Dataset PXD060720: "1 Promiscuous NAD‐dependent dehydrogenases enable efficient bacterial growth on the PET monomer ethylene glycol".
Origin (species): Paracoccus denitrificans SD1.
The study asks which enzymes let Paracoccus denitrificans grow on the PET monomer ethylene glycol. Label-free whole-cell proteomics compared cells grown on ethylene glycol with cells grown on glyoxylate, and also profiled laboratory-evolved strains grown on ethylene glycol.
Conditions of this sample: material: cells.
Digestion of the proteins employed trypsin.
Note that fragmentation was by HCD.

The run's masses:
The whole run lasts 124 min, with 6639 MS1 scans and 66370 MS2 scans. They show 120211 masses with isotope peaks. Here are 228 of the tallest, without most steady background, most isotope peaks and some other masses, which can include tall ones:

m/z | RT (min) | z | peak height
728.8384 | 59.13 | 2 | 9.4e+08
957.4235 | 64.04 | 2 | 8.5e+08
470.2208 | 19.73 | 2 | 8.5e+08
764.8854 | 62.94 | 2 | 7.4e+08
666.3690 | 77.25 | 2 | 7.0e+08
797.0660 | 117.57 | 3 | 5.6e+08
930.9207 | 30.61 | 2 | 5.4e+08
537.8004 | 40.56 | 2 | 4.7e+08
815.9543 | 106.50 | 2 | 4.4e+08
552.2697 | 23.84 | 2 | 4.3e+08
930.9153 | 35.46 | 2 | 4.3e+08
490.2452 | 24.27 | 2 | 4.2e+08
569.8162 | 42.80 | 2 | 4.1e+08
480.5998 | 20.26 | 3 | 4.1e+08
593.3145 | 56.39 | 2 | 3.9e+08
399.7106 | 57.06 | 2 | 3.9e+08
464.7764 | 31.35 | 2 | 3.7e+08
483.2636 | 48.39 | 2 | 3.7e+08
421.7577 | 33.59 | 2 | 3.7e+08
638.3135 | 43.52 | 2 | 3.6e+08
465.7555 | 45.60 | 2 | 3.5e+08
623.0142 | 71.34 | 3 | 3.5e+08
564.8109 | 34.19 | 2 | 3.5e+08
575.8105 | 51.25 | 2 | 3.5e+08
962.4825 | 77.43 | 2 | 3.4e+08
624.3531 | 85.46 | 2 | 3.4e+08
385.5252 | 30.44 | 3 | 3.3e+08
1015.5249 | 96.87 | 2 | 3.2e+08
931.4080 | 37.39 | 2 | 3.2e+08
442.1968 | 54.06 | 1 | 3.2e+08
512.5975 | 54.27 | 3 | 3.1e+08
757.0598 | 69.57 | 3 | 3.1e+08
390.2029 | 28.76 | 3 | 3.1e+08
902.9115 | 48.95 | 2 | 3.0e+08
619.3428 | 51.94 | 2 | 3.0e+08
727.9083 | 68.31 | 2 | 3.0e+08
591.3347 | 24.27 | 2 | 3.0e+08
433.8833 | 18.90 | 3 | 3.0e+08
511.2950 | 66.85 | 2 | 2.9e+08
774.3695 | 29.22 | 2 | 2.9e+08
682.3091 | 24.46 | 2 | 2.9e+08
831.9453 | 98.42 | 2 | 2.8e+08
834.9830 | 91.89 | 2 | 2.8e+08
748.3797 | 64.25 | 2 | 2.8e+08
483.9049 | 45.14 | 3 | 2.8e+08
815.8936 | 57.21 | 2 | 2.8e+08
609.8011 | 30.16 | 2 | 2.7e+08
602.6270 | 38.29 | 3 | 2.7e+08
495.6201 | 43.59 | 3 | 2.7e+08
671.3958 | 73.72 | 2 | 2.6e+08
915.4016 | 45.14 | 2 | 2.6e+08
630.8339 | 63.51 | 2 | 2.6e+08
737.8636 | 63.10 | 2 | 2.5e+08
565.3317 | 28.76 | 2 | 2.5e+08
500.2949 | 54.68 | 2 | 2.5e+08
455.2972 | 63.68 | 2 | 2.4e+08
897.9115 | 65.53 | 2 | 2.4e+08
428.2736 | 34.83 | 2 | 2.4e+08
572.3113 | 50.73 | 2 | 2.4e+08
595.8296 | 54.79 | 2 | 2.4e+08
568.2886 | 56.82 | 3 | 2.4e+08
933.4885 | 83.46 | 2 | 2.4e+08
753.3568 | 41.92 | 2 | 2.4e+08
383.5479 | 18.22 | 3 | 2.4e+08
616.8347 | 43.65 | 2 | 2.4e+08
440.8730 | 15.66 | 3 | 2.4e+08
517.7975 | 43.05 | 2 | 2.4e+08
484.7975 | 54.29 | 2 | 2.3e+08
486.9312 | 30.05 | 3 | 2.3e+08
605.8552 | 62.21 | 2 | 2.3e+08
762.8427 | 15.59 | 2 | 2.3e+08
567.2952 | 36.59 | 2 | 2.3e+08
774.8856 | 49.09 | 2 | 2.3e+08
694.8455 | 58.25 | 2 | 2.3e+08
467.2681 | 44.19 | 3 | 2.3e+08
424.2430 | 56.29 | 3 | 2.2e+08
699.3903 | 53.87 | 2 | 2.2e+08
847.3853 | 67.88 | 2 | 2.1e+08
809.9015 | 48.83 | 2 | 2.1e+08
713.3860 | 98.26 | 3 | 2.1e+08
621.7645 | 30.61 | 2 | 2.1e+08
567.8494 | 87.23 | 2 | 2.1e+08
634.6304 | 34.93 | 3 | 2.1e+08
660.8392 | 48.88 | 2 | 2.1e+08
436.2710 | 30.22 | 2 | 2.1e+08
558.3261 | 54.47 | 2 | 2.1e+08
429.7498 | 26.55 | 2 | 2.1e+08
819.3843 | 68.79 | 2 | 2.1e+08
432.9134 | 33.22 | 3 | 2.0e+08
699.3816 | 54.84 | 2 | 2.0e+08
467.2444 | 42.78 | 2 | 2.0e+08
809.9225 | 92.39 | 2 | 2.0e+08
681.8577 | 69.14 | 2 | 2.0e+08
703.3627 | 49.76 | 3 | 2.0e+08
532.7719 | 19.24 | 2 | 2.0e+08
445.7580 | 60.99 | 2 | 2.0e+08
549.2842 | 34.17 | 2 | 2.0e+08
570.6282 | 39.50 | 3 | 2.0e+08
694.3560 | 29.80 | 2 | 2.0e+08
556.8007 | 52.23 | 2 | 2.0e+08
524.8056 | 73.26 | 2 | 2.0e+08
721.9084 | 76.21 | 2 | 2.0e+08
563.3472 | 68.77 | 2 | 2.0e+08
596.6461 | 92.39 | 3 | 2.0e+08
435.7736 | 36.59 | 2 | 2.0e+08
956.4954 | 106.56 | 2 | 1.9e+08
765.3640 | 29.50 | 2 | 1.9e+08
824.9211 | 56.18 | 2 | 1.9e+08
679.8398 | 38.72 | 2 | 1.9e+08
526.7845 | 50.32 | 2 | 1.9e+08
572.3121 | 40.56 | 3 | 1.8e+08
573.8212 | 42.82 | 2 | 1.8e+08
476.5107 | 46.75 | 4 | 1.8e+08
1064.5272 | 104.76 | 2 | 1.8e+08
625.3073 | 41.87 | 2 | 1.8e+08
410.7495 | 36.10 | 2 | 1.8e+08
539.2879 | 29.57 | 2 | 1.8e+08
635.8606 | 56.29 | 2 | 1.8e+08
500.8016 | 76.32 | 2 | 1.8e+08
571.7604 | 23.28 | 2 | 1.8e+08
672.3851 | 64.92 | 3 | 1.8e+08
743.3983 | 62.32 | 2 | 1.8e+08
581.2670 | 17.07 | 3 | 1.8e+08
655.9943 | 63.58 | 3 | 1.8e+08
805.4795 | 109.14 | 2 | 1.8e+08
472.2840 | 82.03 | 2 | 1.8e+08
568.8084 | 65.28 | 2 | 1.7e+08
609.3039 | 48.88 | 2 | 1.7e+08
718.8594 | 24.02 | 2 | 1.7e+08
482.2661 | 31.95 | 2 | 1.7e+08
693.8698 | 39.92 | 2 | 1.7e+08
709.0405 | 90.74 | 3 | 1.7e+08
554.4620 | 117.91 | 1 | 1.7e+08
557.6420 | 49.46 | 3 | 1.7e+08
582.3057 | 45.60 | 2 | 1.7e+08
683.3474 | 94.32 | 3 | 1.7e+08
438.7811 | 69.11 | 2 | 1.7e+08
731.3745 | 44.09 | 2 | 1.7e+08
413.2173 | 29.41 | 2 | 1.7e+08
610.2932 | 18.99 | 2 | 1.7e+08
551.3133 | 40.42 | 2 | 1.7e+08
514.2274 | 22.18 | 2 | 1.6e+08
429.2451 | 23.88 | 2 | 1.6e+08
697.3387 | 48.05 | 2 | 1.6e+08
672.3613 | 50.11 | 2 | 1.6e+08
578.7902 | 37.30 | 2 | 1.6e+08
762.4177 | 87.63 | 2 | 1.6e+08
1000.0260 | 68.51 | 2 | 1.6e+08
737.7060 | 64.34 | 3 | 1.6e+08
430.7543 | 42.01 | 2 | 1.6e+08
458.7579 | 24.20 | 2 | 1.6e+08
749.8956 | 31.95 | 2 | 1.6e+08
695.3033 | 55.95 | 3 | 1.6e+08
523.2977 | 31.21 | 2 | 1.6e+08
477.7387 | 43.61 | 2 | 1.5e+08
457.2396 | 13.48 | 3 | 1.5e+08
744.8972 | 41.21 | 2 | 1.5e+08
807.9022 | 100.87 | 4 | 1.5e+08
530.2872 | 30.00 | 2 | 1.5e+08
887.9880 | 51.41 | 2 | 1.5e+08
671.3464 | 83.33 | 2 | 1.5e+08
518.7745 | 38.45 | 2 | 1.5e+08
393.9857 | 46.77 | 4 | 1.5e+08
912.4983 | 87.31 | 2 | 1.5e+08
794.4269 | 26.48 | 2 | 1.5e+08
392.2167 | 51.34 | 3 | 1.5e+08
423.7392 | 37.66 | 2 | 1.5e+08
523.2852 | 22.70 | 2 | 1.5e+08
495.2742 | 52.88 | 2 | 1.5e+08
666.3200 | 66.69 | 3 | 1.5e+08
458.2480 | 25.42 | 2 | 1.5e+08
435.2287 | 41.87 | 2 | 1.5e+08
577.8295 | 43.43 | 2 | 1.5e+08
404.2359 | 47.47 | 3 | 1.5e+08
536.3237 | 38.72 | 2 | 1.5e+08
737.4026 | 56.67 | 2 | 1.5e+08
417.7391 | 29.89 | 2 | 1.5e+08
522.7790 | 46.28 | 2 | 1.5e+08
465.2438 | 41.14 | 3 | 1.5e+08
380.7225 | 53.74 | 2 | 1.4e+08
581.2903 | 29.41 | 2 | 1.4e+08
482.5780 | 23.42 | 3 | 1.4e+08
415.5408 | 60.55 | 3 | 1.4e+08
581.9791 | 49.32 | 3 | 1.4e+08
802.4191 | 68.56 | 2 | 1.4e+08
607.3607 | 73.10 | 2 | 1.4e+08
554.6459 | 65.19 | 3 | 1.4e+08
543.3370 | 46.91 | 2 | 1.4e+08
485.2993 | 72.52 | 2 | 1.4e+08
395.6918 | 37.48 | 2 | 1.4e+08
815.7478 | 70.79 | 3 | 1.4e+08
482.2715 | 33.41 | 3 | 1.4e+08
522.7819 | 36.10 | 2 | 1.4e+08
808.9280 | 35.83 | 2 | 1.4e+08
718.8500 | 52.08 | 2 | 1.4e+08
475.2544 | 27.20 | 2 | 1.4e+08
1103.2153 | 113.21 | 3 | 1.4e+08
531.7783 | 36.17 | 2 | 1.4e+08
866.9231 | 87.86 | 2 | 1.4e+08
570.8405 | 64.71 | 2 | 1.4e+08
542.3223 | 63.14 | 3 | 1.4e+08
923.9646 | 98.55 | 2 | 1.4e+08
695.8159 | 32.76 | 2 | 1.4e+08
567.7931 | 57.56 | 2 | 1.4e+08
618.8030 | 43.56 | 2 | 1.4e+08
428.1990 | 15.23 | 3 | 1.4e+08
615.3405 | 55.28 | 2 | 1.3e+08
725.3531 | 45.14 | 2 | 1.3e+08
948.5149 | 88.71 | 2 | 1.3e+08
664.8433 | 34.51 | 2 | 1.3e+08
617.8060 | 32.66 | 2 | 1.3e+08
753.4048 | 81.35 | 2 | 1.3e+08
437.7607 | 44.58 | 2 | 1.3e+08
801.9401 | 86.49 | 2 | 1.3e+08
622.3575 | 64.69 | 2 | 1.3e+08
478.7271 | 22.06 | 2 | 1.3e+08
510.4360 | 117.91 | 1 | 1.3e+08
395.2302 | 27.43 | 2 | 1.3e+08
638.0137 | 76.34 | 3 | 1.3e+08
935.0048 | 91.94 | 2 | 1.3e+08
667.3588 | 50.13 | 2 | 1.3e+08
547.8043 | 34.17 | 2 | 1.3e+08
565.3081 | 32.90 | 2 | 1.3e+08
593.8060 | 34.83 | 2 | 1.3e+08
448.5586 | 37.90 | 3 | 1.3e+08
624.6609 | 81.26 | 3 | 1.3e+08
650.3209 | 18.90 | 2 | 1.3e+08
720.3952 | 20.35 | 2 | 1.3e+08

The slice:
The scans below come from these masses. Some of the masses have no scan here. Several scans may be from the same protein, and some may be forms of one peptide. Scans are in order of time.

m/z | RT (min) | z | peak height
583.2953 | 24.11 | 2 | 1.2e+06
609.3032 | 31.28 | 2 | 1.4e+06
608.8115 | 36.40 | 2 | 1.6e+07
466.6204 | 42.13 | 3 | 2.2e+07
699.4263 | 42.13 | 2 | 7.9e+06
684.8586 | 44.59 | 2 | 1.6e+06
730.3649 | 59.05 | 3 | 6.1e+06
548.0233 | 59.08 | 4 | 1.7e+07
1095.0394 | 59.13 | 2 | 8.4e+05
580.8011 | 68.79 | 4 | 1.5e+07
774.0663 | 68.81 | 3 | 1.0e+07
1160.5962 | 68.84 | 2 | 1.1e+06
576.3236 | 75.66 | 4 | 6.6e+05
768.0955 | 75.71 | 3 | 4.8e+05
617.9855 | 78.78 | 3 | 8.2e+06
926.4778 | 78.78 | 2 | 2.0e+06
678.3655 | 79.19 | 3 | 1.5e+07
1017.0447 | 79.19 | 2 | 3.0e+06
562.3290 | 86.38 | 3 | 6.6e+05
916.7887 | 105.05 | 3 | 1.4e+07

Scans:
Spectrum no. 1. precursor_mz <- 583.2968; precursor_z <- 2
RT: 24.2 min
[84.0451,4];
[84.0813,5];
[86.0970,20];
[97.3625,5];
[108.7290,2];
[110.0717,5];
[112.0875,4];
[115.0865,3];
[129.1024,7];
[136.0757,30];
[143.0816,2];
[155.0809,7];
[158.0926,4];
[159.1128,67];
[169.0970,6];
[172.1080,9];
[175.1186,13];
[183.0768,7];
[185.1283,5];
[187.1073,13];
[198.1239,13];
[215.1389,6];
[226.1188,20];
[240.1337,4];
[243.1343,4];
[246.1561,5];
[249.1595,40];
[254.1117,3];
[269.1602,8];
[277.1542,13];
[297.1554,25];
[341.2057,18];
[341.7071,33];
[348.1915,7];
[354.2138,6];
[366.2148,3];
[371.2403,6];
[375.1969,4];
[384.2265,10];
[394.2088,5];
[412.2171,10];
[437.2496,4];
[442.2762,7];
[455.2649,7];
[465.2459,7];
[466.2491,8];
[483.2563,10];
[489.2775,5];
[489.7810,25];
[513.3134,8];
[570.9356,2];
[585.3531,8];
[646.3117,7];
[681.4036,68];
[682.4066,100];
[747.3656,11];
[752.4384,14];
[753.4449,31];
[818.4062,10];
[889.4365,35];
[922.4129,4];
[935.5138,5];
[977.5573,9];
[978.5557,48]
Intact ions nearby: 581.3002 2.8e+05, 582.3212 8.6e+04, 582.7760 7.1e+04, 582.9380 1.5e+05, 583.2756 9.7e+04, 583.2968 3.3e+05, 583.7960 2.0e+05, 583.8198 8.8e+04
Identified fragments: 175.1186 [y1+], 246.1561 [y2+], 375.1969 [y3+], 646.3117 [y6+], 747.3656 [y7+], 818.4062 [y8+], 889.4365 [y9+], 277.1542 [b2+], 348.1915 [b3+], 158.0926 [y1-NH3+], 249.1595 [a2+], 84.0451 [E-H2O immonium], 86.0970 [L/I immonium], 112.0875 [R-NH3 immonium], 136.0757 [Y immonium]
Leading candidate: YIAATGVDEAR (prob. 99%)

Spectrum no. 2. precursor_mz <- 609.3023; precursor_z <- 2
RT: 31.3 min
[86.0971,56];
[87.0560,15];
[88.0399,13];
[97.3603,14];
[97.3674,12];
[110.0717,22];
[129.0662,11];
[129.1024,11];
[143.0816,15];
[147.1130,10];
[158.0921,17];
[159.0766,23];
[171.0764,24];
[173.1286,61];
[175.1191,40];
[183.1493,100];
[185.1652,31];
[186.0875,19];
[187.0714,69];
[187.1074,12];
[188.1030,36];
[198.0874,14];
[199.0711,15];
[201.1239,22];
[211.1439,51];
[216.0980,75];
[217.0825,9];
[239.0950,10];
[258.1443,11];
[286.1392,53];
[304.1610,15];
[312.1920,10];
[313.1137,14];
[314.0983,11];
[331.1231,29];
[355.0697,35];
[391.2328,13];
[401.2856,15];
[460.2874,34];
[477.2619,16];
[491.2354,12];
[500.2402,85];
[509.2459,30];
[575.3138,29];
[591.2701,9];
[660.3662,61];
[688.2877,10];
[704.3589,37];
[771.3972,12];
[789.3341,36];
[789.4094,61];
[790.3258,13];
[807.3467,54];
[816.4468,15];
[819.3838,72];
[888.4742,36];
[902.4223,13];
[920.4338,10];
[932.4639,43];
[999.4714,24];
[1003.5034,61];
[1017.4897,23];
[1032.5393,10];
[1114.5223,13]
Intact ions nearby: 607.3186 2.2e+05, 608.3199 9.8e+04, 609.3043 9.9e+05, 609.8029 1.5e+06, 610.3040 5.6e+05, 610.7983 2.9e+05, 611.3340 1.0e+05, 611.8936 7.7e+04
Identified fragments: 175.1191 [y1+], 460.2874 [y4+], 575.3138 [y5+], 704.3589 [y6+], 819.3838 [y7+], 932.4639 [y8+], 187.0714 [b2+], 286.1392 [b3+], 158.0921 [y1-NH3+], 159.0766 [a2+], 258.1443 [a3+], 86.0971 [L/I immonium], 88.0399 [D immonium]
Leading candidate: GEVIDEN[Deamidated]ALTR (prob. 99%)

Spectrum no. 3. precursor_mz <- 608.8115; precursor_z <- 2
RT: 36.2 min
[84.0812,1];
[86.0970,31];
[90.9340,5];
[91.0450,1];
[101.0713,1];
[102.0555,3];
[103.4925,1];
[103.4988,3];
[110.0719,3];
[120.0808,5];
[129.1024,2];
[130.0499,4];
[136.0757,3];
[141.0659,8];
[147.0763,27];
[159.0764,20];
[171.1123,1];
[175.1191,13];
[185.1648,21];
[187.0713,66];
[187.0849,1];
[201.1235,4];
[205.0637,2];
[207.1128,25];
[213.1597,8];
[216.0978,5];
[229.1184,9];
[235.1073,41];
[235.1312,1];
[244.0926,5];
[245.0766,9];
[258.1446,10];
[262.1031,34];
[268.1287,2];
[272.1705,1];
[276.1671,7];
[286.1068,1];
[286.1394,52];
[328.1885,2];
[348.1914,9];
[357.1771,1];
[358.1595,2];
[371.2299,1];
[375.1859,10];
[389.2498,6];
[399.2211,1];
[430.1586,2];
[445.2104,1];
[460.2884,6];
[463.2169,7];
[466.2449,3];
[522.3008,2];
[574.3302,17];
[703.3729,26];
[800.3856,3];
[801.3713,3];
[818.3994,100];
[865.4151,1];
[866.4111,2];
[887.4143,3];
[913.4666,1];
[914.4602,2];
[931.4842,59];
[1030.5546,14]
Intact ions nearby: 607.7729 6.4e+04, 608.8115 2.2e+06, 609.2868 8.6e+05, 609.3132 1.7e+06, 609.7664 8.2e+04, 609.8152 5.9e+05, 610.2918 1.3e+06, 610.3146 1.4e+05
Against scan 2, the neutral mass is about 0.98 Da lighter. Recurring here: that scan's b2+, b3+, y1+ and y4+. Moved by the same mass: that scan's y5+ to 574.3302, y6+ to 703.3729, y7+ to 818.3994, y8+ to 931.4842.
Identified fragments: 175.1191 [y1+], 276.1671 [y2+], 389.2498 [y3+], 460.2884 [y4+], 574.3302 [y5+], 703.3729 [y6+], 818.3994 [y7+], 931.4842 [y8+], 466.2449 [y8++], 1030.5546 [y9+], 187.0713 [b2+], 286.1394 [b3+], 399.2211 [b4+], 800.3856 [y7-H2O+], 801.3713 [y7-NH3+], 913.4666 [y8-H2O+], 914.4602 [y8-NH3+], 268.1287 [b3-H2O+], 159.0764 [a2+], 258.1446 [a3+], 371.2299 [a4+], 185.1648 [internal VI-CO], 201.1235 [internal EV-CO], 213.1597 [internal VI], 216.0978 [internal EN-CO], 229.1184 [internal EV], 244.0926 [internal EN], 245.0766 [internal DE], 328.1885 [internal VID], 358.1595 [internal IDE], 430.1586 [internal DENA], 86.0970 [L/I immonium], 102.0555 [E immonium]
Leading candidate: GEVIDENALTR (prob. 99%)

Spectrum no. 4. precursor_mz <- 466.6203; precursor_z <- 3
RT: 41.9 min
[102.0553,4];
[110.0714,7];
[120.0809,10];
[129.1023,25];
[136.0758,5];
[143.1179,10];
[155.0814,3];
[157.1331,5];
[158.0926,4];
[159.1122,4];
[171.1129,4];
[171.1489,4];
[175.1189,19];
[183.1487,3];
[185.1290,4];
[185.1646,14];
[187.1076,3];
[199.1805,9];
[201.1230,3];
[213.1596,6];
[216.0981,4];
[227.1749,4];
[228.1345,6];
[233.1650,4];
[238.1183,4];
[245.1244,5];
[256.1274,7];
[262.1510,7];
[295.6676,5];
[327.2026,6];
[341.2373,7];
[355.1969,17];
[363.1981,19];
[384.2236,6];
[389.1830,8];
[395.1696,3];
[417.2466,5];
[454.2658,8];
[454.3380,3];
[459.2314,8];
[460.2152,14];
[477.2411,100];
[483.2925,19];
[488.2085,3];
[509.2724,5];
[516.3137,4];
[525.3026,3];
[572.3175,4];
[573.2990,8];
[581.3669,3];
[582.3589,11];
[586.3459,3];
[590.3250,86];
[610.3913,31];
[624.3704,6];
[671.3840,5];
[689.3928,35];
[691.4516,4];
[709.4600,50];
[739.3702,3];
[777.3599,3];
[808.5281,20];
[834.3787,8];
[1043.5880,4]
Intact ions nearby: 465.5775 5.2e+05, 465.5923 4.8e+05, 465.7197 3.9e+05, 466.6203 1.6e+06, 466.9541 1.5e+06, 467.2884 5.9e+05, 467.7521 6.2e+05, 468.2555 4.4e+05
Identified fragments: 175.1189 [y1+], 262.1510 [y2+], 363.1981 [y3+], 477.2411 [y4+], 590.3250 [y5+], 295.6676 [y5++], 689.3928 [y6+], 1043.5880 [y10+], 586.3459 [y11++], 227.1749 [b2+], 610.3913 [b6+], 709.4600 [b7+], 808.5281 [b8+], 158.0926 [y1-NH3+], 245.1244 [y2-NH3+], 459.2314 [y4-H2O+], 460.2152 [y4-NH3+], 572.3175 [y5-H2O+], 573.2990 [y5-NH3+], 671.3840 [y6-H2O+], 691.4516 [b7-H2O+], 199.1805 [a2+], 143.1179 [internal AV-CO], 171.1129 [internal AV], 185.1646 [internal VI-CO], 213.1596 [internal VI], 216.0981 [internal NT], 228.1345 [internal IN], 238.1183 [internal PSA-H2O], 256.1274 [internal PSA], 327.2026 [internal VIN], 355.1969 [internal PSAV], 384.2236 [internal KPSA], 454.2658 [internal PSAVV]
Leading candidate: LLKPSAVVINTSR (prob. 99%)

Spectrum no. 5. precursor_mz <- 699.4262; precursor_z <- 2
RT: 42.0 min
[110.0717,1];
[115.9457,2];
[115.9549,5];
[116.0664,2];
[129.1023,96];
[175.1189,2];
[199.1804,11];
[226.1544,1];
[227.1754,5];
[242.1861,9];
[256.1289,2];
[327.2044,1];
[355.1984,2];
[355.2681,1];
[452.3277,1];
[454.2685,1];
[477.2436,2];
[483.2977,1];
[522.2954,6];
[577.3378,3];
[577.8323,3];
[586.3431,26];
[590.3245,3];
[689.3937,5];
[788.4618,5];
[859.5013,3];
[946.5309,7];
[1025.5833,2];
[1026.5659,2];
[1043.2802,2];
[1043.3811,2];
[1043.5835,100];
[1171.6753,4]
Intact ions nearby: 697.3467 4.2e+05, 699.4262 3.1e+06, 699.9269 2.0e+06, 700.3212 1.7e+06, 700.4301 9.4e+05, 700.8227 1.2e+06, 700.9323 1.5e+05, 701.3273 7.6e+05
Same neutral mass as scan 4, in a different charge state and at about the same time. Shared peaks include that scan's b2+, y1+, y4+, y5+, y6+, y10+ and y11++.
Identified fragments: 175.1189 [y1+], 477.2436 [y4+], 590.3245 [y5+], 689.3937 [y6+], 788.4618 [y7+], 859.5013 [y8+], 946.5309 [y9+], 1043.5835 [y10+], 522.2954 [y10++], 1171.6753 [y11+], 586.3431 [y11++], 227.1754 [b2+], 355.2681 [b3+], 452.3277 [b4+], 1026.5659 [y10-NH3+], 577.3378 [y11-H2O++], 577.8323 [y11-NH3++], 199.1804 [a2+], 226.1544 [internal KP], 242.1861 [internal LK], 256.1289 [internal PSA], 327.2044 [internal VIN], 355.1984 [internal PSAV], 454.2685 [internal PSAVV]
Leading candidate: LLKPSAVVINTSR (prob. 99%)

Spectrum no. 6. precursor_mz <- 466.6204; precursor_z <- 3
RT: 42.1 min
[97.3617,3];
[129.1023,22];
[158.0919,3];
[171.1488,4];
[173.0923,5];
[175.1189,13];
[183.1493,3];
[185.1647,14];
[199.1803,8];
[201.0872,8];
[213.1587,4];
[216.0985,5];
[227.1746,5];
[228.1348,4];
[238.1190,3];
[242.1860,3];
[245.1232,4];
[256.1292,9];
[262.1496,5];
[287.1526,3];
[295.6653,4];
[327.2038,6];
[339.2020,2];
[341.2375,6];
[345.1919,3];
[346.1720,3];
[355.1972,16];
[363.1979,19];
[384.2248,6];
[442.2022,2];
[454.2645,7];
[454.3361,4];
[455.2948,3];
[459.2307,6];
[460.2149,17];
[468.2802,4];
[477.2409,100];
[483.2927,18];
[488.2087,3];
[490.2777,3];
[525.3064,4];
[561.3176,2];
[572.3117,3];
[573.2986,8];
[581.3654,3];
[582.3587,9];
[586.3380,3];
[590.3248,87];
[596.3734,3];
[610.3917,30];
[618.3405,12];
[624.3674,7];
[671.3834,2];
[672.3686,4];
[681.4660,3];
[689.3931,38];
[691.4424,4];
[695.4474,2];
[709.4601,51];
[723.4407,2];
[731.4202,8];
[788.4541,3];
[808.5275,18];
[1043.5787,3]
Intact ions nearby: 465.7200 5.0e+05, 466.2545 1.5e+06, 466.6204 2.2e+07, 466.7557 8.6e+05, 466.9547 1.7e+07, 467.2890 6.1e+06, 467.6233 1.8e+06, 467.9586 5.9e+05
Same precursor as scan 4 and at about the same time. Recurring here: scan 4's y2+, y3+, y4+, y5+, y5++, y6+, y10+ and y11++.
Identified fragments: 175.1189 [y1+], 262.1496 [y2+], 363.1979 [y3+], 477.2409 [y4+], 590.3248 [y5+], 295.6653 [y5++], 689.3931 [y6+], 788.4541 [y7+], 1043.5787 [y10+], 586.3380 [y11++], 227.1746 [b2+], 610.3917 [b6+], 709.4601 [b7+], 808.5275 [b8+], 158.0919 [y1-NH3+], 245.1232 [y2-NH3+], 346.1720 [y3-NH3+], 459.2307 [y4-H2O+], 460.2149 [y4-NH3+], 572.3117 [y5-H2O+], 573.2986 [y5-NH3+], 287.1526 [y5-NH3++], 671.3834 [y6-H2O+], 672.3686 [y6-NH3+], 691.4424 [b7-H2O+], 199.1803 [a2+], 681.4660 [a7+], 185.1647 [internal VI-CO], 213.1587 [internal VI], 216.0985 [internal NT], 228.1348 [internal IN], 238.1190 [internal PSA-H2O], 242.1860 [internal LK], 256.1292 [internal PSA], 327.2038 [internal VIN], 355.1972 [internal PSAV], 384.2248 [internal KPSA], 454.2645 [internal PSAVV]
Leading candidate: LLKPSAVVINTSR (prob. 99%)
Another precursor seems to contribute: AEIGAMLAR, 2+, precursor 466.25. Ions: 201.0872 [b2+], 490.2777 [y4+], 561.3176 [y5+], 618.3405 [y6+], 731.4202 [y7+]

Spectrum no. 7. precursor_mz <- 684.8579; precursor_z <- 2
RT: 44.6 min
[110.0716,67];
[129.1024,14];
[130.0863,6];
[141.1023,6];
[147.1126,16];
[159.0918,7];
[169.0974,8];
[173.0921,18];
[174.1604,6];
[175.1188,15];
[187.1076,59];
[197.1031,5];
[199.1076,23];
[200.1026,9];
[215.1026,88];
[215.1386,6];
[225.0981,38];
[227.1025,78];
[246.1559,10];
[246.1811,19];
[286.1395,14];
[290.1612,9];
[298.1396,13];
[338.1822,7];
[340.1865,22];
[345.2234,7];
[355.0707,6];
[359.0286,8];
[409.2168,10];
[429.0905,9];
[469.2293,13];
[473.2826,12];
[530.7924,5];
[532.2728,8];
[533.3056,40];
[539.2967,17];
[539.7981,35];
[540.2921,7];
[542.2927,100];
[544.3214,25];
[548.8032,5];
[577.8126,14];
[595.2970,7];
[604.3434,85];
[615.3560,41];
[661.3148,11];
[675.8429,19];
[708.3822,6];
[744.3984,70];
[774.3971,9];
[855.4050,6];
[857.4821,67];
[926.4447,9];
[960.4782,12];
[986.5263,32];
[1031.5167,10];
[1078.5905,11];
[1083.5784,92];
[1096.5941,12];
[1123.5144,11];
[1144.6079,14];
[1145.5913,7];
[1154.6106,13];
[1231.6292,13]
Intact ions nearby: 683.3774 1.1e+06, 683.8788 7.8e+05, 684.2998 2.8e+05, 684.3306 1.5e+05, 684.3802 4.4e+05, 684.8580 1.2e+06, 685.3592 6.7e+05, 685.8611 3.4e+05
Identified fragments: 175.1188 [y1+], 246.1559 [y2+], 345.2234 [y3+], 473.2826 [y4+], 544.3214 [y5+], 615.3560 [y6+], 744.3984 [y7+], 857.4821 [y8+], 986.5263 [y9+], 1083.5784 [y10+], 542.2927 [y10++], 1154.6106 [y11+], 577.8126 [y11++], 215.1026 [b2+], 286.1395 [b3+], 187.1076 [a2+], 141.1023 [internal AP-CO], 169.0974 [internal AP], 199.1076 [internal PE-CO], 200.1026 [internal AQ], 227.1025 [internal PE], 298.1396 [internal APE], 340.1865 [internal PEI], 469.2293 [internal PEIE]
Leading candidate: DVAPEIEAAQVAR (prob. 99%)
Another precursor seems to contribute: HSLAWIEGNDVK, 2+, precursor 684.85. Ions: 147.1126 [y1+], 225.0981 [b2+], 246.1811 [y2+], 338.1822 [b3+], 409.2168 [b4+], 532.2728 [y5+], 595.2970 [b5+], 661.3148 [y6+], 708.3822 [b6+], 774.3971 [y7+], 960.4782 [y8+], 1031.5167 [y9+], 1123.5144 [b10+], 1231.6292 [y11+]

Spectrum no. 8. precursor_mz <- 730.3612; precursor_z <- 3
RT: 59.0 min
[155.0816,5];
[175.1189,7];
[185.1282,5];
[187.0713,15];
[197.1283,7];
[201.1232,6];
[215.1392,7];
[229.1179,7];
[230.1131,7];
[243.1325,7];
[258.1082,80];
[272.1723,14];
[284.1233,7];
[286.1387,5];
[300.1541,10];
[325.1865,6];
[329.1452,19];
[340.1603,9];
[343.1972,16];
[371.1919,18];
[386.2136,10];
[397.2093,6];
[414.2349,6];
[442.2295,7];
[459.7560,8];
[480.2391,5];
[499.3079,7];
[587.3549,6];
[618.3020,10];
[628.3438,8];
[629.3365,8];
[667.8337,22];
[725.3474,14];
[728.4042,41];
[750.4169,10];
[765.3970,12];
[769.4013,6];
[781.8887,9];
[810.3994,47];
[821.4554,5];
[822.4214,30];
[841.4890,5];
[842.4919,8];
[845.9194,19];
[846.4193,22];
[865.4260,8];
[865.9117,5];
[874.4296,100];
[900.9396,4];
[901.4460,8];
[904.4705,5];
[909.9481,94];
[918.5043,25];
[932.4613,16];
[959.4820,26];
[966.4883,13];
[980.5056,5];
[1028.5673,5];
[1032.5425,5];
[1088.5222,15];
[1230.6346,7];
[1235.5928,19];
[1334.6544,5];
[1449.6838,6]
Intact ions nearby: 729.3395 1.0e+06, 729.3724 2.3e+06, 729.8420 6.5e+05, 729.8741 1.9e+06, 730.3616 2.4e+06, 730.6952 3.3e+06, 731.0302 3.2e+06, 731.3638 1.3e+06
Identified fragments: 175.1189 [y1+], 272.1723 [y2+], 386.2136 [y3+], 628.3438 [y5+], 765.3970 [y6+], 822.4214 [y7+], 959.4820 [y8+], 480.2391 [y8++], 1088.5222 [y9+], 1235.5928 [y10+], 618.3020 [y10++], 1334.6544 [y11+], 667.8337 [y11++], 1449.6838 [y12+], 725.3474 [y12++], 781.8887 [y13++], 810.3994 [y14++], 845.9194 [y15++], 874.4296 [y16++], 909.9481 [y17++], 966.4883 [y18++], 258.1082 [b3+], 371.1919 [b4+], 442.2295 [b5+], 865.4260 [y16-H2O++], 865.9117 [y16-NH3++], 900.9396 [y17-H2O++], 230.1131 [a3+], 343.1972 [a4+], 414.2349 [a5+], 187.0713 [internal GE], 201.1232 [internal LD-CO], 215.1392 [internal EI-CO], 229.1179 [internal LD], 243.1325 [internal EI], 286.1387 [internal GLD], 300.1541 [internal GEI], 325.1865 [internal INP], 846.4193 [y15++ isotope], 901.4460 [y17-H2O++ isotope]
Leading candidate: AGEIAGAGLDVFEHGHEINPR (prob. 99%)
Another precursor seems to contribute: IAAHGVYGYPGANPAYVEAIR, 3+, precursor 730.38. Ions: 185.1282 [b2+], 587.3549 [y5+], 750.4169 [y6+], 769.4013 [b8+], 821.4554 [y7+], 918.5043 [y8+], 932.4613 [b9+], 1032.5425 [y9+]

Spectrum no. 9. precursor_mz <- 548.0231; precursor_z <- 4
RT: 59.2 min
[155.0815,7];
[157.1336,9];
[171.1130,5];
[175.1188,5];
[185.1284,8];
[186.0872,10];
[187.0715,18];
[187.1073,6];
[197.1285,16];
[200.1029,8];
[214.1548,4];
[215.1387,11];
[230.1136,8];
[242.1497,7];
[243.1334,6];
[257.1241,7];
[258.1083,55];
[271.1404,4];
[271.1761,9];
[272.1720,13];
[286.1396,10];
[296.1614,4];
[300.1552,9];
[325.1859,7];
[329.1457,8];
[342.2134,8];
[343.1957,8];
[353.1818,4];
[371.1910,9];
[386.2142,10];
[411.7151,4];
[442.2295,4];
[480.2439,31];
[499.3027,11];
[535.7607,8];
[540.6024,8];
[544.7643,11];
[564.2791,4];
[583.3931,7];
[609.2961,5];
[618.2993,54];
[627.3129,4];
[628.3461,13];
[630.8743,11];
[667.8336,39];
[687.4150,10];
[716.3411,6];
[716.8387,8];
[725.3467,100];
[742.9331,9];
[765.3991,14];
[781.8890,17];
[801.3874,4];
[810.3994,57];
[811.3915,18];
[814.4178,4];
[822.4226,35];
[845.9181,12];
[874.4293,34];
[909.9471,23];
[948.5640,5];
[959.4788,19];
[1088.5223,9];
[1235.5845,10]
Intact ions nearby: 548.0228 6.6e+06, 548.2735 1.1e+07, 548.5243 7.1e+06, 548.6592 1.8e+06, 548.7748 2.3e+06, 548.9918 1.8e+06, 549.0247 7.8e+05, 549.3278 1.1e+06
The same neutral mass as scan 8, in a different charge state and at about the same time. Shared peaks include scan 8's y10++, y11++, y12++, y13++, y14++, y15++, y16++ and y17++.
Identified fragments: 175.1188 [y1+], 272.1720 [y2+], 386.2142 [y3+], 499.3027 [y4+], 628.3461 [y5+], 765.3991 [y6+], 822.4226 [y7+], 411.7151 [y7++], 959.4788 [y8+], 480.2439 [y8++], 1088.5223 [y9+], 544.7643 [y9++], 1235.5845 [y10+], 618.2993 [y10++], 667.8336 [y11++], 725.3467 [y12++], 781.8890 [y13++], 810.3994 [y14++], 540.6024 [y14+++], 845.9181 [y15++], 564.2791 [y15+++], 874.4293 [y16++], 909.9471 [y17++], 258.1083 [b3+], 371.1910 [b4+], 442.2295 [b5+], 627.3129 [b8+], 535.7607 [y9-H2O++], 716.3411 [y12-H2O++], 716.8387 [y12-NH3++], 801.3874 [y14-H2O++], 353.1818 [b4-H2O+], 609.2961 [b8-H2O+], 230.1136 [a3+], 343.1957 [a4+], 157.1336 [internal IA-CO], 171.1130 [internal GL], 185.1284 [internal IA], 186.0872 [internal GAG], 187.0715 [internal GE], 200.1029 [internal AGA], 215.1387 [internal EI-CO], 242.1497 [internal IAG], 243.1334 [internal EI], 257.1241 [internal AGAG], 286.1396 [internal GLD], 300.1552 [internal GEI], 325.1859 [internal INP]
Leading candidate: AGEIAGAGLDVFEHGHEINPR (prob. 99%)

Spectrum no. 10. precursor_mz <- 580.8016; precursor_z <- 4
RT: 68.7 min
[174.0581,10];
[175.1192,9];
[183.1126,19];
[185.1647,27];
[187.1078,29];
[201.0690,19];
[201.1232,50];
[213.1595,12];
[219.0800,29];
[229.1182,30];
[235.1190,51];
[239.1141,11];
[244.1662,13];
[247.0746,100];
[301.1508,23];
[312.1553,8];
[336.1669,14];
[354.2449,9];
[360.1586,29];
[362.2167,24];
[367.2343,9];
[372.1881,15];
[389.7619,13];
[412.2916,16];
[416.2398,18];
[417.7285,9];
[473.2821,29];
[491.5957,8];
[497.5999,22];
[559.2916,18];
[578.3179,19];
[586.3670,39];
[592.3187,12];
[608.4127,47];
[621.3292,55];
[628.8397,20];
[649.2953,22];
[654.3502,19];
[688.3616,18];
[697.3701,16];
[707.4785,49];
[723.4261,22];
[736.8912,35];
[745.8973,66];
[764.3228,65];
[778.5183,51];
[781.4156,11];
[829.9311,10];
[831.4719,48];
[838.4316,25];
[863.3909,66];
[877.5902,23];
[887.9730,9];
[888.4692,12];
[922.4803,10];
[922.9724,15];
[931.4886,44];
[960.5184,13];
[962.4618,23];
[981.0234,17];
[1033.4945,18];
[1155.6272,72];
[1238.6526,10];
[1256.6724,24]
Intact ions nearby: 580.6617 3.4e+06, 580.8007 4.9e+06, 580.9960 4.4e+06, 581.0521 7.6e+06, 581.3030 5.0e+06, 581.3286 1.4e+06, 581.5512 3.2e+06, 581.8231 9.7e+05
Identified fragments: 175.1192 [y1+], 473.2821 [y4+], 586.3670 [y5+], 723.4261 [y6+], 362.2167 [y6++], 1155.6272 [y10+], 578.3179 [y10++], 1256.6724 [y11+], 628.8397 [y11++], 697.3701 [y12++], 745.8973 [y13++], 497.5999 [y13+++], 781.4156 [y14++], 838.4316 [y15++], 559.2916 [y15+++], 887.9730 [y16++], 592.3187 [y16+++], 931.4886 [y17++], 621.3292 [y17+++], 981.0234 [y18++], 654.3502 [y18+++], 247.0746 [b2+], 360.1586 [b3+], 688.3616 [y12-H2O++], 736.8912 [y13-H2O++], 829.9311 [y15-NH3++], 922.4803 [y17-H2O++], 922.9724 [y17-NH3++], 219.0800 [a2+], 185.1647 [internal IV-CO], 187.1078 [internal VS], 201.1232 [internal DI-CO], 213.1595 [internal IV], 229.1182 [internal DI], 235.1190 [internal PH], 239.1141 [internal HT], 301.1508 [internal SVN], 336.1669 [internal PHT], 372.1881 [internal SVNA], 888.4692 [y16++ isotope]
Leading candidate: MDIVSVNAPHTPSTFHLLNAR (prob. 99%)

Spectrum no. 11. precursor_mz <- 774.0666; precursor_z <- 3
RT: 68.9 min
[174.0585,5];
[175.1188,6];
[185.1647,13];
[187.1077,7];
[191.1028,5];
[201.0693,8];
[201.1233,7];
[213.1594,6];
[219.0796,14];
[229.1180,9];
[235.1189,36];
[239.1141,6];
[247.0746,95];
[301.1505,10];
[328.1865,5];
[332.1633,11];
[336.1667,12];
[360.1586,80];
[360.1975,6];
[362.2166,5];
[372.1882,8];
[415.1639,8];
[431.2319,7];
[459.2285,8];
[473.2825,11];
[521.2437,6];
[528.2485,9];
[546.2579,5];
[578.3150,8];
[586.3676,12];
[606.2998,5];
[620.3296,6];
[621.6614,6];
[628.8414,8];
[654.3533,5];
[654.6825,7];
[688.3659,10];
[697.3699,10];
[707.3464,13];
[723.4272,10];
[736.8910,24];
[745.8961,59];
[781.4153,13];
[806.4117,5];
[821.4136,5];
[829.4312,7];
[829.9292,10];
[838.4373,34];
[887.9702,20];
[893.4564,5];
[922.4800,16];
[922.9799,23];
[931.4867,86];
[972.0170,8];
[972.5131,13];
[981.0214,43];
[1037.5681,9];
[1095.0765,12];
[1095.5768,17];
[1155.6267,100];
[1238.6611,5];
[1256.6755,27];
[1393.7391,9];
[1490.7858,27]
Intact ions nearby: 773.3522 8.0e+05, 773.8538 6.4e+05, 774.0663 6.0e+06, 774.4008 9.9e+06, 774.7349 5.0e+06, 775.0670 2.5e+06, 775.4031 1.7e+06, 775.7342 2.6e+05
Same neutral mass as scan 10, in a different charge state and at about the same time. Recurring here: that scan's y12++, y13++, y14++, y15++, y16++, y17++, y18++ and y18+++.
Identified fragments: 175.1188 [y1+], 360.1975 [y3+], 473.2825 [y4+], 586.3676 [y5+], 723.4272 [y6+], 362.2166 [y6++], 1155.6267 [y10+], 578.3150 [y10++], 1256.6755 [y11+], 628.8414 [y11++], 1393.7391 [y12+], 697.3699 [y12++], 1490.7858 [y13+], 745.8961 [y13++], 781.4153 [y14++], 838.4373 [y15++], 887.9702 [y16++], 931.4867 [y17++], 981.0214 [y18++], 654.3533 [y18+++], 1037.5681 [y19++], 1095.0765 [y20++], 247.0746 [b2+], 360.1586 [b3+], 459.2285 [b4+], 546.2579 [b5+], 1238.6611 [y11-H2O+], 620.3296 [y11-NH3++], 688.3659 [y12-H2O++], 736.8910 [y13-H2O++], 829.4312 [y15-H2O++], 829.9292 [y15-NH3++], 922.4800 [y17-H2O++], 922.9799 [y17-NH3++], 972.0170 [y18-H2O++], 972.5131 [y18-NH3++], 528.2485 [b5-H2O+], 219.0796 [a2+], 332.1633 [a3+], 431.2319 [a4+], 185.1647 [internal IV-CO], 187.1077 [internal VS], 201.1233 [internal DI-CO], 213.1594 [internal IV], 229.1180 [internal DI], 235.1189 [internal PH], 239.1141 [internal HT], 301.1505 [internal SVN], 328.1865 [internal DIV], 336.1667 [internal PHT], 372.1882 [internal SVNA], 654.6825 [y18+++ isotope], 1095.5768 [y20++ isotope]
Leading candidate: MDIVSVNAPHTPSTFHLLNAR (prob. 99%)

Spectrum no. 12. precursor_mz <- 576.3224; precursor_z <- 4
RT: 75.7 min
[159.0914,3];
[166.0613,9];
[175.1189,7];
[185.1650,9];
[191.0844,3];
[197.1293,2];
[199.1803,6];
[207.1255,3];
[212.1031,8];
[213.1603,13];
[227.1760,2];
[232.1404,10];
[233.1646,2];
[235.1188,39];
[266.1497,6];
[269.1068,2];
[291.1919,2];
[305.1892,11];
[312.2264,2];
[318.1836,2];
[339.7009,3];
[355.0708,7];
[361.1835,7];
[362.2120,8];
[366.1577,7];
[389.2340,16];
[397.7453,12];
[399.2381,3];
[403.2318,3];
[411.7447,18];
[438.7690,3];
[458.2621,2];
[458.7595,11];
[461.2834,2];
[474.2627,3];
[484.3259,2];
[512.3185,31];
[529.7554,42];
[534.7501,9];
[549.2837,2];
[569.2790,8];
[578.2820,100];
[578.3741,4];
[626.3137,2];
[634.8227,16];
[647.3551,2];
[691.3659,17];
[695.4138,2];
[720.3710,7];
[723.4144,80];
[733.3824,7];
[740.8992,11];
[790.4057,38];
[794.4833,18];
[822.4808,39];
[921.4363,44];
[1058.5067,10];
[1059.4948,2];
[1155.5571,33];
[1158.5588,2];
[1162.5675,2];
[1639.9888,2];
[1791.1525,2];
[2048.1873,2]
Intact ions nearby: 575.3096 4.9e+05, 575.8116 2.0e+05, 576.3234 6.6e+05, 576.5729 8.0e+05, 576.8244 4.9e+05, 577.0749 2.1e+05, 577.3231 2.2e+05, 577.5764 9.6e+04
Identified fragments: 175.1189 [y1+], 232.1404 [y2+], 361.1835 [y3+], 474.2627 [y4+], 733.3824 [y7+], 790.4057 [y8+], 921.4363 [y9+], 1058.5067 [y10+], 529.7554 [y10++], 1155.5571 [y11+], 578.2820 [y11++], 634.8227 [y12++], 691.3659 [y13++], 740.8992 [y14++], 399.2381 [b3+], 512.3185 [b4+], 305.1892 [b5++], 723.4144 [b6+], 362.2120 [b6++], 822.4808 [b7+], 411.7447 [b7++], 461.2834 [b8++], 569.2790 [y11-H2O++], 626.3137 [y12-NH3++], 403.2318 [b7-NH3++], 484.3259 [a4+], 794.4833 [a7+], 185.1650 [internal VL-CO], 199.1803 [internal LL-CO], 207.1255 [internal PH-CO], 212.1031 [internal PN], 213.1603 [internal VL], 227.1760 [internal LL], 235.1188 [internal PH], 269.1068 [internal HM], 312.2264 [internal VVL], 366.1577 [internal PHM]
Leading candidate: LRELPNVVLLPHMGSATIEGR (prob. 99%)

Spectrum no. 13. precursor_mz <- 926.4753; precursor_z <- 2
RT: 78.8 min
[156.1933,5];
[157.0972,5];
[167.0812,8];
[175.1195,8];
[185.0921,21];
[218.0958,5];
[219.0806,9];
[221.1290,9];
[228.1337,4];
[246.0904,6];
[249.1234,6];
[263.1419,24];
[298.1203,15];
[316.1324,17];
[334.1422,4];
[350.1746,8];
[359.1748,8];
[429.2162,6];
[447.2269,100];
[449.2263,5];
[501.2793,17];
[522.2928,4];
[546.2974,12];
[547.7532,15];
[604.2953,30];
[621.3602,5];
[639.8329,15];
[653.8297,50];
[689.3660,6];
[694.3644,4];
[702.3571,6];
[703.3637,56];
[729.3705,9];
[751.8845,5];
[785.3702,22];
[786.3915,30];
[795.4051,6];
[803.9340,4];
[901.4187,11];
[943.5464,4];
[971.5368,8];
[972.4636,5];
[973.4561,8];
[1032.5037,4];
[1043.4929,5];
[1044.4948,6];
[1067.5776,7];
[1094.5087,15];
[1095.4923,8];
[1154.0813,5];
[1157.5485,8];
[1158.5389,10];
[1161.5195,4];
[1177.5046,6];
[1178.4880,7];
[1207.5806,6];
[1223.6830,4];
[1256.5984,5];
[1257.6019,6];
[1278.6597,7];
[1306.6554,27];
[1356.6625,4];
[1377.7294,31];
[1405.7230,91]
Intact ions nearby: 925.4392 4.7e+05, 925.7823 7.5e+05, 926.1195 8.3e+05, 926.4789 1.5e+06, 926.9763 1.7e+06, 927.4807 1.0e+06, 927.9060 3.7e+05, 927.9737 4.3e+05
Identified fragments: 263.1419 [y2+], 350.1746 [y3+], 447.2269 [y4+], 546.2974 [y5+], 1067.5776 [y10+], 1223.6830 [y11+], 249.1234 [b2+], 785.3702 [b7+], 1094.5087 [b10+], 547.7532 [b10++], 1207.5806 [b11+], 604.2953 [b11++], 1306.6554 [b12+], 653.8297 [b12++], 1405.7230 [b13+], 703.3637 [b13++], 751.8845 [b14++], 795.4051 [b15++], 429.2162 [y4-H2O+], 694.3644 [b13-H2O++], 221.1290 [a2+], 1278.6597 [a12+], 1377.7294 [a13+], 157.0972 [internal PS-CO], 167.0812 [internal PS-H2O], 185.0921 [internal PS], 219.0806 [internal SM], 298.1203 [internal PSM-H2O], 316.1324 [internal PSM], 334.1422 [internal FAD], 522.2928 [internal PPDLV], 621.3602 [internal PPDLVV]
Leading candidate: TFADGHRPPDLVVPSML (prob. 99%)

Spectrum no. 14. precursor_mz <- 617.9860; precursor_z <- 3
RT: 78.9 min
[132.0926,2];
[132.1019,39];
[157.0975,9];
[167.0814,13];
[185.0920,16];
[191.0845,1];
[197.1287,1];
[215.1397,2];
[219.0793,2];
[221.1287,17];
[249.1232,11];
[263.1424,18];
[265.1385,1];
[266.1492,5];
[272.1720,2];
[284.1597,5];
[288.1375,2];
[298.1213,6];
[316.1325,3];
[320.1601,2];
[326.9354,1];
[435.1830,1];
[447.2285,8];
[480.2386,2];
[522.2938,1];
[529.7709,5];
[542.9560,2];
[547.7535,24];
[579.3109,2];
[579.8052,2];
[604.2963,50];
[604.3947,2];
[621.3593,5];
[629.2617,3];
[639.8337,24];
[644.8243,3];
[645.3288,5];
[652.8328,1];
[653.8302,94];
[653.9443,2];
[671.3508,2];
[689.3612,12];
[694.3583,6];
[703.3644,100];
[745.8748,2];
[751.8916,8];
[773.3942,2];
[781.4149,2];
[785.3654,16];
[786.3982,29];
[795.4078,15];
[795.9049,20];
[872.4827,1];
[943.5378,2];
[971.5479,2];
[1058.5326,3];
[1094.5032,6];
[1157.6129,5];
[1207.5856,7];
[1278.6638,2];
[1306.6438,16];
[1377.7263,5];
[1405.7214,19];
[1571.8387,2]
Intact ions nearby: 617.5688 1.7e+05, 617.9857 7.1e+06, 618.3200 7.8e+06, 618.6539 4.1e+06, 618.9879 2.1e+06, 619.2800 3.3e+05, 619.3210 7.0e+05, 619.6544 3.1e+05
The same neutral mass as scan 13, at another charge and at about the same time. The peaks in common include that scan's b12+, b12++, b13+, b13++, b14++, b15++, y2+ and y4+.
Identified fragments: 132.1019 [y1+], 263.1424 [y2+], 447.2285 [y4+], 249.1232 [b2+], 320.1601 [b3+], 435.1830 [b4+], 629.2617 [b6+], 785.3654 [b7+], 1094.5032 [b10+], 547.7535 [b10++], 1207.5856 [b11+], 604.2963 [b11++], 1306.6438 [b12+], 653.8302 [b12++], 1405.7214 [b13+], 703.3644 [b13++], 751.8916 [b14++], 795.4078 [b15++], 644.8243 [b12-H2O++], 694.3583 [b13-H2O++], 786.3982 [b15-H2O++], 221.1287 [a2+], 1278.6638 [a12+], 1377.7263 [a13+], 157.0975 [internal PS-CO], 167.0814 [internal PS-H2O], 185.0920 [internal PS], 191.0845 [internal SM-CO], 197.1287 [internal VP], 219.0793 [internal SM], 266.1492 [internal VPS-H2O], 284.1597 [internal VPS], 298.1213 [internal PSM-H2O], 316.1325 [internal PSM], 522.2938 [internal PPDLV], 621.3593 [internal PPDLVV], 795.9049 [b15++ isotope]
Leading candidate: TFADGHRPPDLVVPSML (prob. 99%)

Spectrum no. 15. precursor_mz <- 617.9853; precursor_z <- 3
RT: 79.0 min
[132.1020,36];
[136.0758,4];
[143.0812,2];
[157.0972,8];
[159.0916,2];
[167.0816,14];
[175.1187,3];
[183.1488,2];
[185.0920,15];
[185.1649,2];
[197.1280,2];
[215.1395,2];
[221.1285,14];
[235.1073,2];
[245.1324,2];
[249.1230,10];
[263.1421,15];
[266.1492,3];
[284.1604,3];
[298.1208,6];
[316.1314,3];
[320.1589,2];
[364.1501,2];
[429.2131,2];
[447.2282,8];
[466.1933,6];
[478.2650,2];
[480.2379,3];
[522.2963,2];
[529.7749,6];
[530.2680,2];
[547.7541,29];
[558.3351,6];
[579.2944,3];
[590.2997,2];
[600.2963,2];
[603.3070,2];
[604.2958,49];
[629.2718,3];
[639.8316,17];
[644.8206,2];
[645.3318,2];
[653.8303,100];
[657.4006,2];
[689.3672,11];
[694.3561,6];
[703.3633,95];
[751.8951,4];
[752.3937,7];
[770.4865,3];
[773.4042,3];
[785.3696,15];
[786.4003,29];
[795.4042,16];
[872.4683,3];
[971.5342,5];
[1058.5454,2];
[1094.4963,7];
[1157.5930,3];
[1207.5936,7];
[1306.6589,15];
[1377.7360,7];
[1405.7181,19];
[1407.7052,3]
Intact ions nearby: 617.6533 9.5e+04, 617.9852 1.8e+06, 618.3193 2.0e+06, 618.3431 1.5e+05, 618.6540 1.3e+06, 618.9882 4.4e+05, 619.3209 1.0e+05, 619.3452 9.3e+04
Same neutral mass as scan 13, at another charge and at about the same time. Shared peaks include scan 13's b12+, b12++, b13+, b13++, b14++, b15++, y2+ and y4+.
Identified fragments: 132.1020 [y1+], 263.1421 [y2+], 447.2282 [y4+], 249.1230 [b2+], 320.1589 [b3+], 629.2718 [b6+], 785.3696 [b7+], 1094.4963 [b10+], 547.7541 [b10++], 1207.5936 [b11+], 604.2958 [b11++], 1306.6589 [b12+], 653.8303 [b12++], 1405.7181 [b13+], 703.3633 [b13++], 751.8951 [b14++], 795.4042 [b15++], 245.1324 [y2-H2O+], 429.2131 [y4-H2O+], 644.8206 [b12-H2O++], 694.3561 [b13-H2O++], 786.4003 [b15-H2O++], 221.1285 [a2+], 1377.7360 [a13+], 157.0972 [internal PS-CO], 167.0816 [internal PS-H2O], 185.0920 [internal PS], 197.1280 [internal VP], 266.1492 [internal VPS-H2O], 284.1604 [internal VPS], 298.1208 [internal PSM-H2O], 316.1314 [internal PSM]
Leading candidate: TFADGHRPPDLVVPSML (prob. 99%)

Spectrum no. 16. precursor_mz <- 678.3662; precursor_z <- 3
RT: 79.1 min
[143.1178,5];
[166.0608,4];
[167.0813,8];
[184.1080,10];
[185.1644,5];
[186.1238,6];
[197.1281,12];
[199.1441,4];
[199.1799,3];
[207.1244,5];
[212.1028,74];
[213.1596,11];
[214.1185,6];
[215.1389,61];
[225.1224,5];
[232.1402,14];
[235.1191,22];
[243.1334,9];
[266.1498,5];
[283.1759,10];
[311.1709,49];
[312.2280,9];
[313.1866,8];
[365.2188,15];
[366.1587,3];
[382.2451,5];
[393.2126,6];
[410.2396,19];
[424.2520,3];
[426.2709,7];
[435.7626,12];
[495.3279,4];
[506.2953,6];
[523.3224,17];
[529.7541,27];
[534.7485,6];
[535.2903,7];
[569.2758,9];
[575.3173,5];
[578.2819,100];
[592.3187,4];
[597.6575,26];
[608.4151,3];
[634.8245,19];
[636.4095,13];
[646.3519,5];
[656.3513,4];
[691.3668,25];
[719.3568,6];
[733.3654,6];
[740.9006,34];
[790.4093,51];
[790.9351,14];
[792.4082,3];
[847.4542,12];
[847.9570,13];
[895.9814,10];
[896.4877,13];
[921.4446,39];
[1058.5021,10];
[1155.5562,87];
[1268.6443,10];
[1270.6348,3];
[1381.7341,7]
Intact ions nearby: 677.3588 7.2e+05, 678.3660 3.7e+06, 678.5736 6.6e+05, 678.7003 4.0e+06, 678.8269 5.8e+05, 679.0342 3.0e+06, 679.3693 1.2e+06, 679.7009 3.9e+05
Compared with scan 12, the neutral mass is about 269.18 Da lighter. Shared peaks include scan 12's y9+, y10+, y10++, y11+, y11++, y12++, y13++ and y14++. Shifted by that mass: that scan's b4+ to 243.1334 (b2+ here).
Identified fragments: 232.1402 [y2+], 575.3173 [y5+], 646.3519 [y6+], 790.4093 [y8+], 921.4446 [y9+], 1058.5021 [y10+], 529.7541 [y10++], 1155.5562 [y11+], 578.2819 [y11++], 1268.6443 [y12+], 634.8245 [y12++], 1381.7341 [y13+], 691.3668 [y13++], 740.9006 [y14++], 847.4542 [y16++], 895.9814 [y17++], 597.6575 [y17+++], 243.1334 [b2+], 569.2758 [y11-H2O++], 225.1224 [b2-H2O+], 535.2903 [b5-H2O+], 215.1389 [a2+], 184.1080 [internal PN-CO], 185.1644 [internal VL-CO], 186.1238 [internal NV-CO], 199.1441 [internal VV], 207.1244 [internal PH-CO], 212.1028 [internal PN], 213.1596 [internal VL], 214.1185 [internal NV], 235.1191 [internal PH], 311.1709 [internal PNV], 312.2280 [internal VVL], 313.1866 [internal NVV], 366.1587 [internal PHM], 410.2396 [internal PNVV], 424.2520 [internal LPNV], 426.2709 [internal NVVL], 523.3224 [internal PNVVL], 636.4095 [internal PNVVLL], 847.9570 [y16++ isotope], 896.4877 [y17++ isotope]
Leading candidate: ELPNVVLLPHMGSATIEGR (prob. 99%)

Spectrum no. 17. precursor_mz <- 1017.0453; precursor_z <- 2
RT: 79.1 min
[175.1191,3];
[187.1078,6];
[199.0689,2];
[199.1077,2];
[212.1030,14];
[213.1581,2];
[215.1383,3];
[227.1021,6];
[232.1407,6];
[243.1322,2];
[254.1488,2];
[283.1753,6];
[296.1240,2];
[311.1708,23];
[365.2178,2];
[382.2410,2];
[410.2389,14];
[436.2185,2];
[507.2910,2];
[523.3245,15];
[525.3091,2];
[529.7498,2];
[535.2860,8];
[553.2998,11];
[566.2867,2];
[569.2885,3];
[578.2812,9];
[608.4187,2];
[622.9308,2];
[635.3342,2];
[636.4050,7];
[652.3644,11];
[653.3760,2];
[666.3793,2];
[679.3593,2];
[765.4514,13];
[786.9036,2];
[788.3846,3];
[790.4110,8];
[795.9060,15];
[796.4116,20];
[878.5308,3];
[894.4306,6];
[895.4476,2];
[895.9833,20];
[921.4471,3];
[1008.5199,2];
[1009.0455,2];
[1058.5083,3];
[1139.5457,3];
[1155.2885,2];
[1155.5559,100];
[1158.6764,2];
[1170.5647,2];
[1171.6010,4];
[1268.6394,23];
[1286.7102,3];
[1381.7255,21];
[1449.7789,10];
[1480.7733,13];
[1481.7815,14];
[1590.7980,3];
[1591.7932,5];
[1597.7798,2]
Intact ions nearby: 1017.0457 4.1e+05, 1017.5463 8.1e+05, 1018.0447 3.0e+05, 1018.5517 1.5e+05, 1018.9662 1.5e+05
Same neutral mass as scan 16, at another charge and at about the same time. Shared peaks include that scan's y9+, y10+, y10++, y11+, y11++, y12+, y13+ and y17++.
Identified fragments: 175.1191 [y1+], 232.1407 [y2+], 790.4110 [y8+], 921.4471 [y9+], 1058.5083 [y10+], 529.7498 [y10++], 1155.5559 [y11+], 578.2812 [y11++], 1268.6394 [y12+], 1381.7255 [y13+], 895.9833 [y17++], 243.1322 [b2+], 553.2998 [b5+], 652.3644 [b6+], 765.4514 [b7+], 878.5308 [b8+], 436.2185 [b4-H2O+], 535.2860 [b5-H2O+], 635.3342 [b6-NH3+], 215.1383 [a2+], 1008.5199 [p-NH3++], 212.1030 [internal PN], 213.1581 [internal VL], 311.1708 [internal PNV], 410.2389 [internal PNVV], 523.3245 [internal PNVVL], 636.4050 [internal PNVVLL]
Leading candidate: ELPNVVLLPHMGSATIEGR (prob. 99%)

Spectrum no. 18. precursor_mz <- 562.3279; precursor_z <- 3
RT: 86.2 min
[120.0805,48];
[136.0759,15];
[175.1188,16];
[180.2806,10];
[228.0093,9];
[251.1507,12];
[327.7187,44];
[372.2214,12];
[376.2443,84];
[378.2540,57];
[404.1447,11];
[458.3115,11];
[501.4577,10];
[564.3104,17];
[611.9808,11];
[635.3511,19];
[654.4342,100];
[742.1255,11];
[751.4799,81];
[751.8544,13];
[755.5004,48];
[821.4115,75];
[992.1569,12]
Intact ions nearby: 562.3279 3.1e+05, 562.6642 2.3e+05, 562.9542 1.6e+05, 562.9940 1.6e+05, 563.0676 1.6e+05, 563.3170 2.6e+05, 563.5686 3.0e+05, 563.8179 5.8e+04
Identified fragments: 175.1188 [y1+], 458.3115 [y4+], 654.4342 [y6+], 327.7187 [y6++], 751.4799 [y7+], 376.2443 [y7++], 251.1507 [b2+], 564.3104 [b5+], 635.3511 [b6+], 821.4115 [b8+]
Leading candidate: LHAELAADLPPVLGLR (prob. 99%)

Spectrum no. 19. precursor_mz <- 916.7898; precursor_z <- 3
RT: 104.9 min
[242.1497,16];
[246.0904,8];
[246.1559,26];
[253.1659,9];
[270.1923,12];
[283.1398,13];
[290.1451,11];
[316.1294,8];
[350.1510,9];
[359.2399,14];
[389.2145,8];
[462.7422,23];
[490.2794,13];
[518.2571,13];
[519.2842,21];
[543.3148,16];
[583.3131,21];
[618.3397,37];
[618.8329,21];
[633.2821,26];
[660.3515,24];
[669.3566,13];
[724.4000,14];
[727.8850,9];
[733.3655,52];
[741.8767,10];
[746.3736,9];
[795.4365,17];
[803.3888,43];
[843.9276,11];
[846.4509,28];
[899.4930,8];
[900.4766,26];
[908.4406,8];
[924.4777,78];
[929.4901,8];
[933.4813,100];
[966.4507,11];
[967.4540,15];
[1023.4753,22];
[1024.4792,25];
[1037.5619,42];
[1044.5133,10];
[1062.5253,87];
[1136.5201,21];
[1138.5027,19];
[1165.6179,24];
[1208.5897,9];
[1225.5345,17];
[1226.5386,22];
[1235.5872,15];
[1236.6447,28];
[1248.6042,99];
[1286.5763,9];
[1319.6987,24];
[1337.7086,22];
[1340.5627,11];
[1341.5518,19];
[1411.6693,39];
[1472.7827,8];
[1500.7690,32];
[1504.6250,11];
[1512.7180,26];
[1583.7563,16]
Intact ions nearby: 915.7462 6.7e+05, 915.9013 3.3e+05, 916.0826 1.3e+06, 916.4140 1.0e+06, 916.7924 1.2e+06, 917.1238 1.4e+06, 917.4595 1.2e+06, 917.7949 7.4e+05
Identified fragments: 246.1559 [y2+], 359.2399 [y3+], 490.2794 [y4+], 618.3397 [y5+], 733.3655 [y6+], 846.4509 [y7+], 933.4813 [y8+], 1062.5253 [y9+], 1248.6042 [y10+], 1411.6693 [y11+], 1512.7180 [y12+], 1583.7563 [y13+], 270.1923 [b2+], 724.4000 [b6+], 795.4365 [b7+], 924.4777 [b8+], 462.7422 [b8++], 1037.5619 [b9+], 519.2842 [b9++], 1165.6179 [b10+], 583.3131 [b10++], 618.8329 [b11++], 1337.7086 [b12+], 669.3566 [b12++], 1500.7690 [b13+], 843.9276 [b14++], 908.4406 [b15++], 1044.5133 [y9-H2O+], 253.1659 [b2-NH3+], 389.2145 [b7-H2O++], 1319.6987 [b12-H2O+], 660.3515 [b12-H2O++], 741.8767 [b13-H2O++], 1472.7827 [a13+], 242.1497 [internal LQ], 316.1294 [internal WE], 350.1510 [internal YW]
Leading candidate: LRPEVEAELQATYWESLDQMLAR (prob. 99%)

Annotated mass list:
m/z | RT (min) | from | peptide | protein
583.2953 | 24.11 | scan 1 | YIAATGVDEAR | tRNA threonylcarbamoyladenosine biosynthesis protein TsaE (A1B5T7)
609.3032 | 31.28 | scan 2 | GEVIDEN[Deamidated]ALTR | Glyoxylate reductase (A1B3E0)
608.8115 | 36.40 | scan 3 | GEVIDENALTR | Glyoxylate reductase (A1B3E0)
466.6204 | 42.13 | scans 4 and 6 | LLKPSAVVINTSR | Glyoxylate reductase (A1B3E0)
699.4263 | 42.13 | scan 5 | LLKPSAVVINTSR | Glyoxylate reductase (A1B3E0)
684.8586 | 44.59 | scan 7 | DVAPEIEAAQVAR | tRNA threonylcarbamoyladenosine biosynthesis protein TsaE (A1B5T7)
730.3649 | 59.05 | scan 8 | AGEIAGAGLDVFEHGHEINPR | Glyoxylate reductase (A1B3E0)
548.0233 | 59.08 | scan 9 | AGEIAGAGLDVFEHGHEINPR | Glyoxylate reductase (A1B3E0)
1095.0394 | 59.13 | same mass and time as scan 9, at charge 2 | AGEIAGAGLDVFEHGHEINPR | Glyoxylate reductase (A1B3E0)
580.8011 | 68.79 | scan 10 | MDIVSVNAPHTPSTFHLLNAR | Glyoxylate reductase (A1B3E0)
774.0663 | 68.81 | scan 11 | MDIVSVNAPHTPSTFHLLNAR | Glyoxylate reductase (A1B3E0)
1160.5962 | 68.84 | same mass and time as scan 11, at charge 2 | MDIVSVNAPHTPSTFHLLNAR | Glyoxylate reductase (A1B3E0)
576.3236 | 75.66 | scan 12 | LRELPNVVLLPHMGSATIEGR | Glyoxylate reductase (A1B3E0)
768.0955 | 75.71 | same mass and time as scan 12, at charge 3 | LRELPNVVLLPHMGSATIEGR | Glyoxylate reductase (A1B3E0)
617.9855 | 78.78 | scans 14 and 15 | TFADGHRPPDLVVPSML | Glyoxylate reductase (A1B3E0)
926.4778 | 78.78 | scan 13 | TFADGHRPPDLVVPSML | Glyoxylate reductase (A1B3E0)
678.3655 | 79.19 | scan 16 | ELPNVVLLPHMGSATIEGR | Glyoxylate reductase (A1B3E0)
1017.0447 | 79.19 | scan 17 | ELPNVVLLPHMGSATIEGR | Glyoxylate reductase (A1B3E0)
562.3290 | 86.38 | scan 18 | LHAELAADLPPVLGLR | tRNA threonylcarbamoyladenosine biosynthesis protein TsaE (A1B5T7)
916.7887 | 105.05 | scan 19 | LRPEVEAELQATYWESLDQMLAR | Glyoxylate reductase (A1B3E0)

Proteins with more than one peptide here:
- Scans 1, 7 and 18: 3 peptides of tRNA threonylcarbamoyladenosine biosynthesis protein TsaE (Pden_2797, A1B5T7). These scans cover residues 317-332 and 374-397 of its 472 residues.
- Scans 2, 3, 4, 5, 6, 8, 9, 10, 11, 12, 13, 14, 15, 16, 17 and 19: 8 peptides of Glyoxylate reductase (Pden_1941, A1B3E0). These scans cover residues 192-235, 239-262, 266-307 and 320-336 of its 336 residues.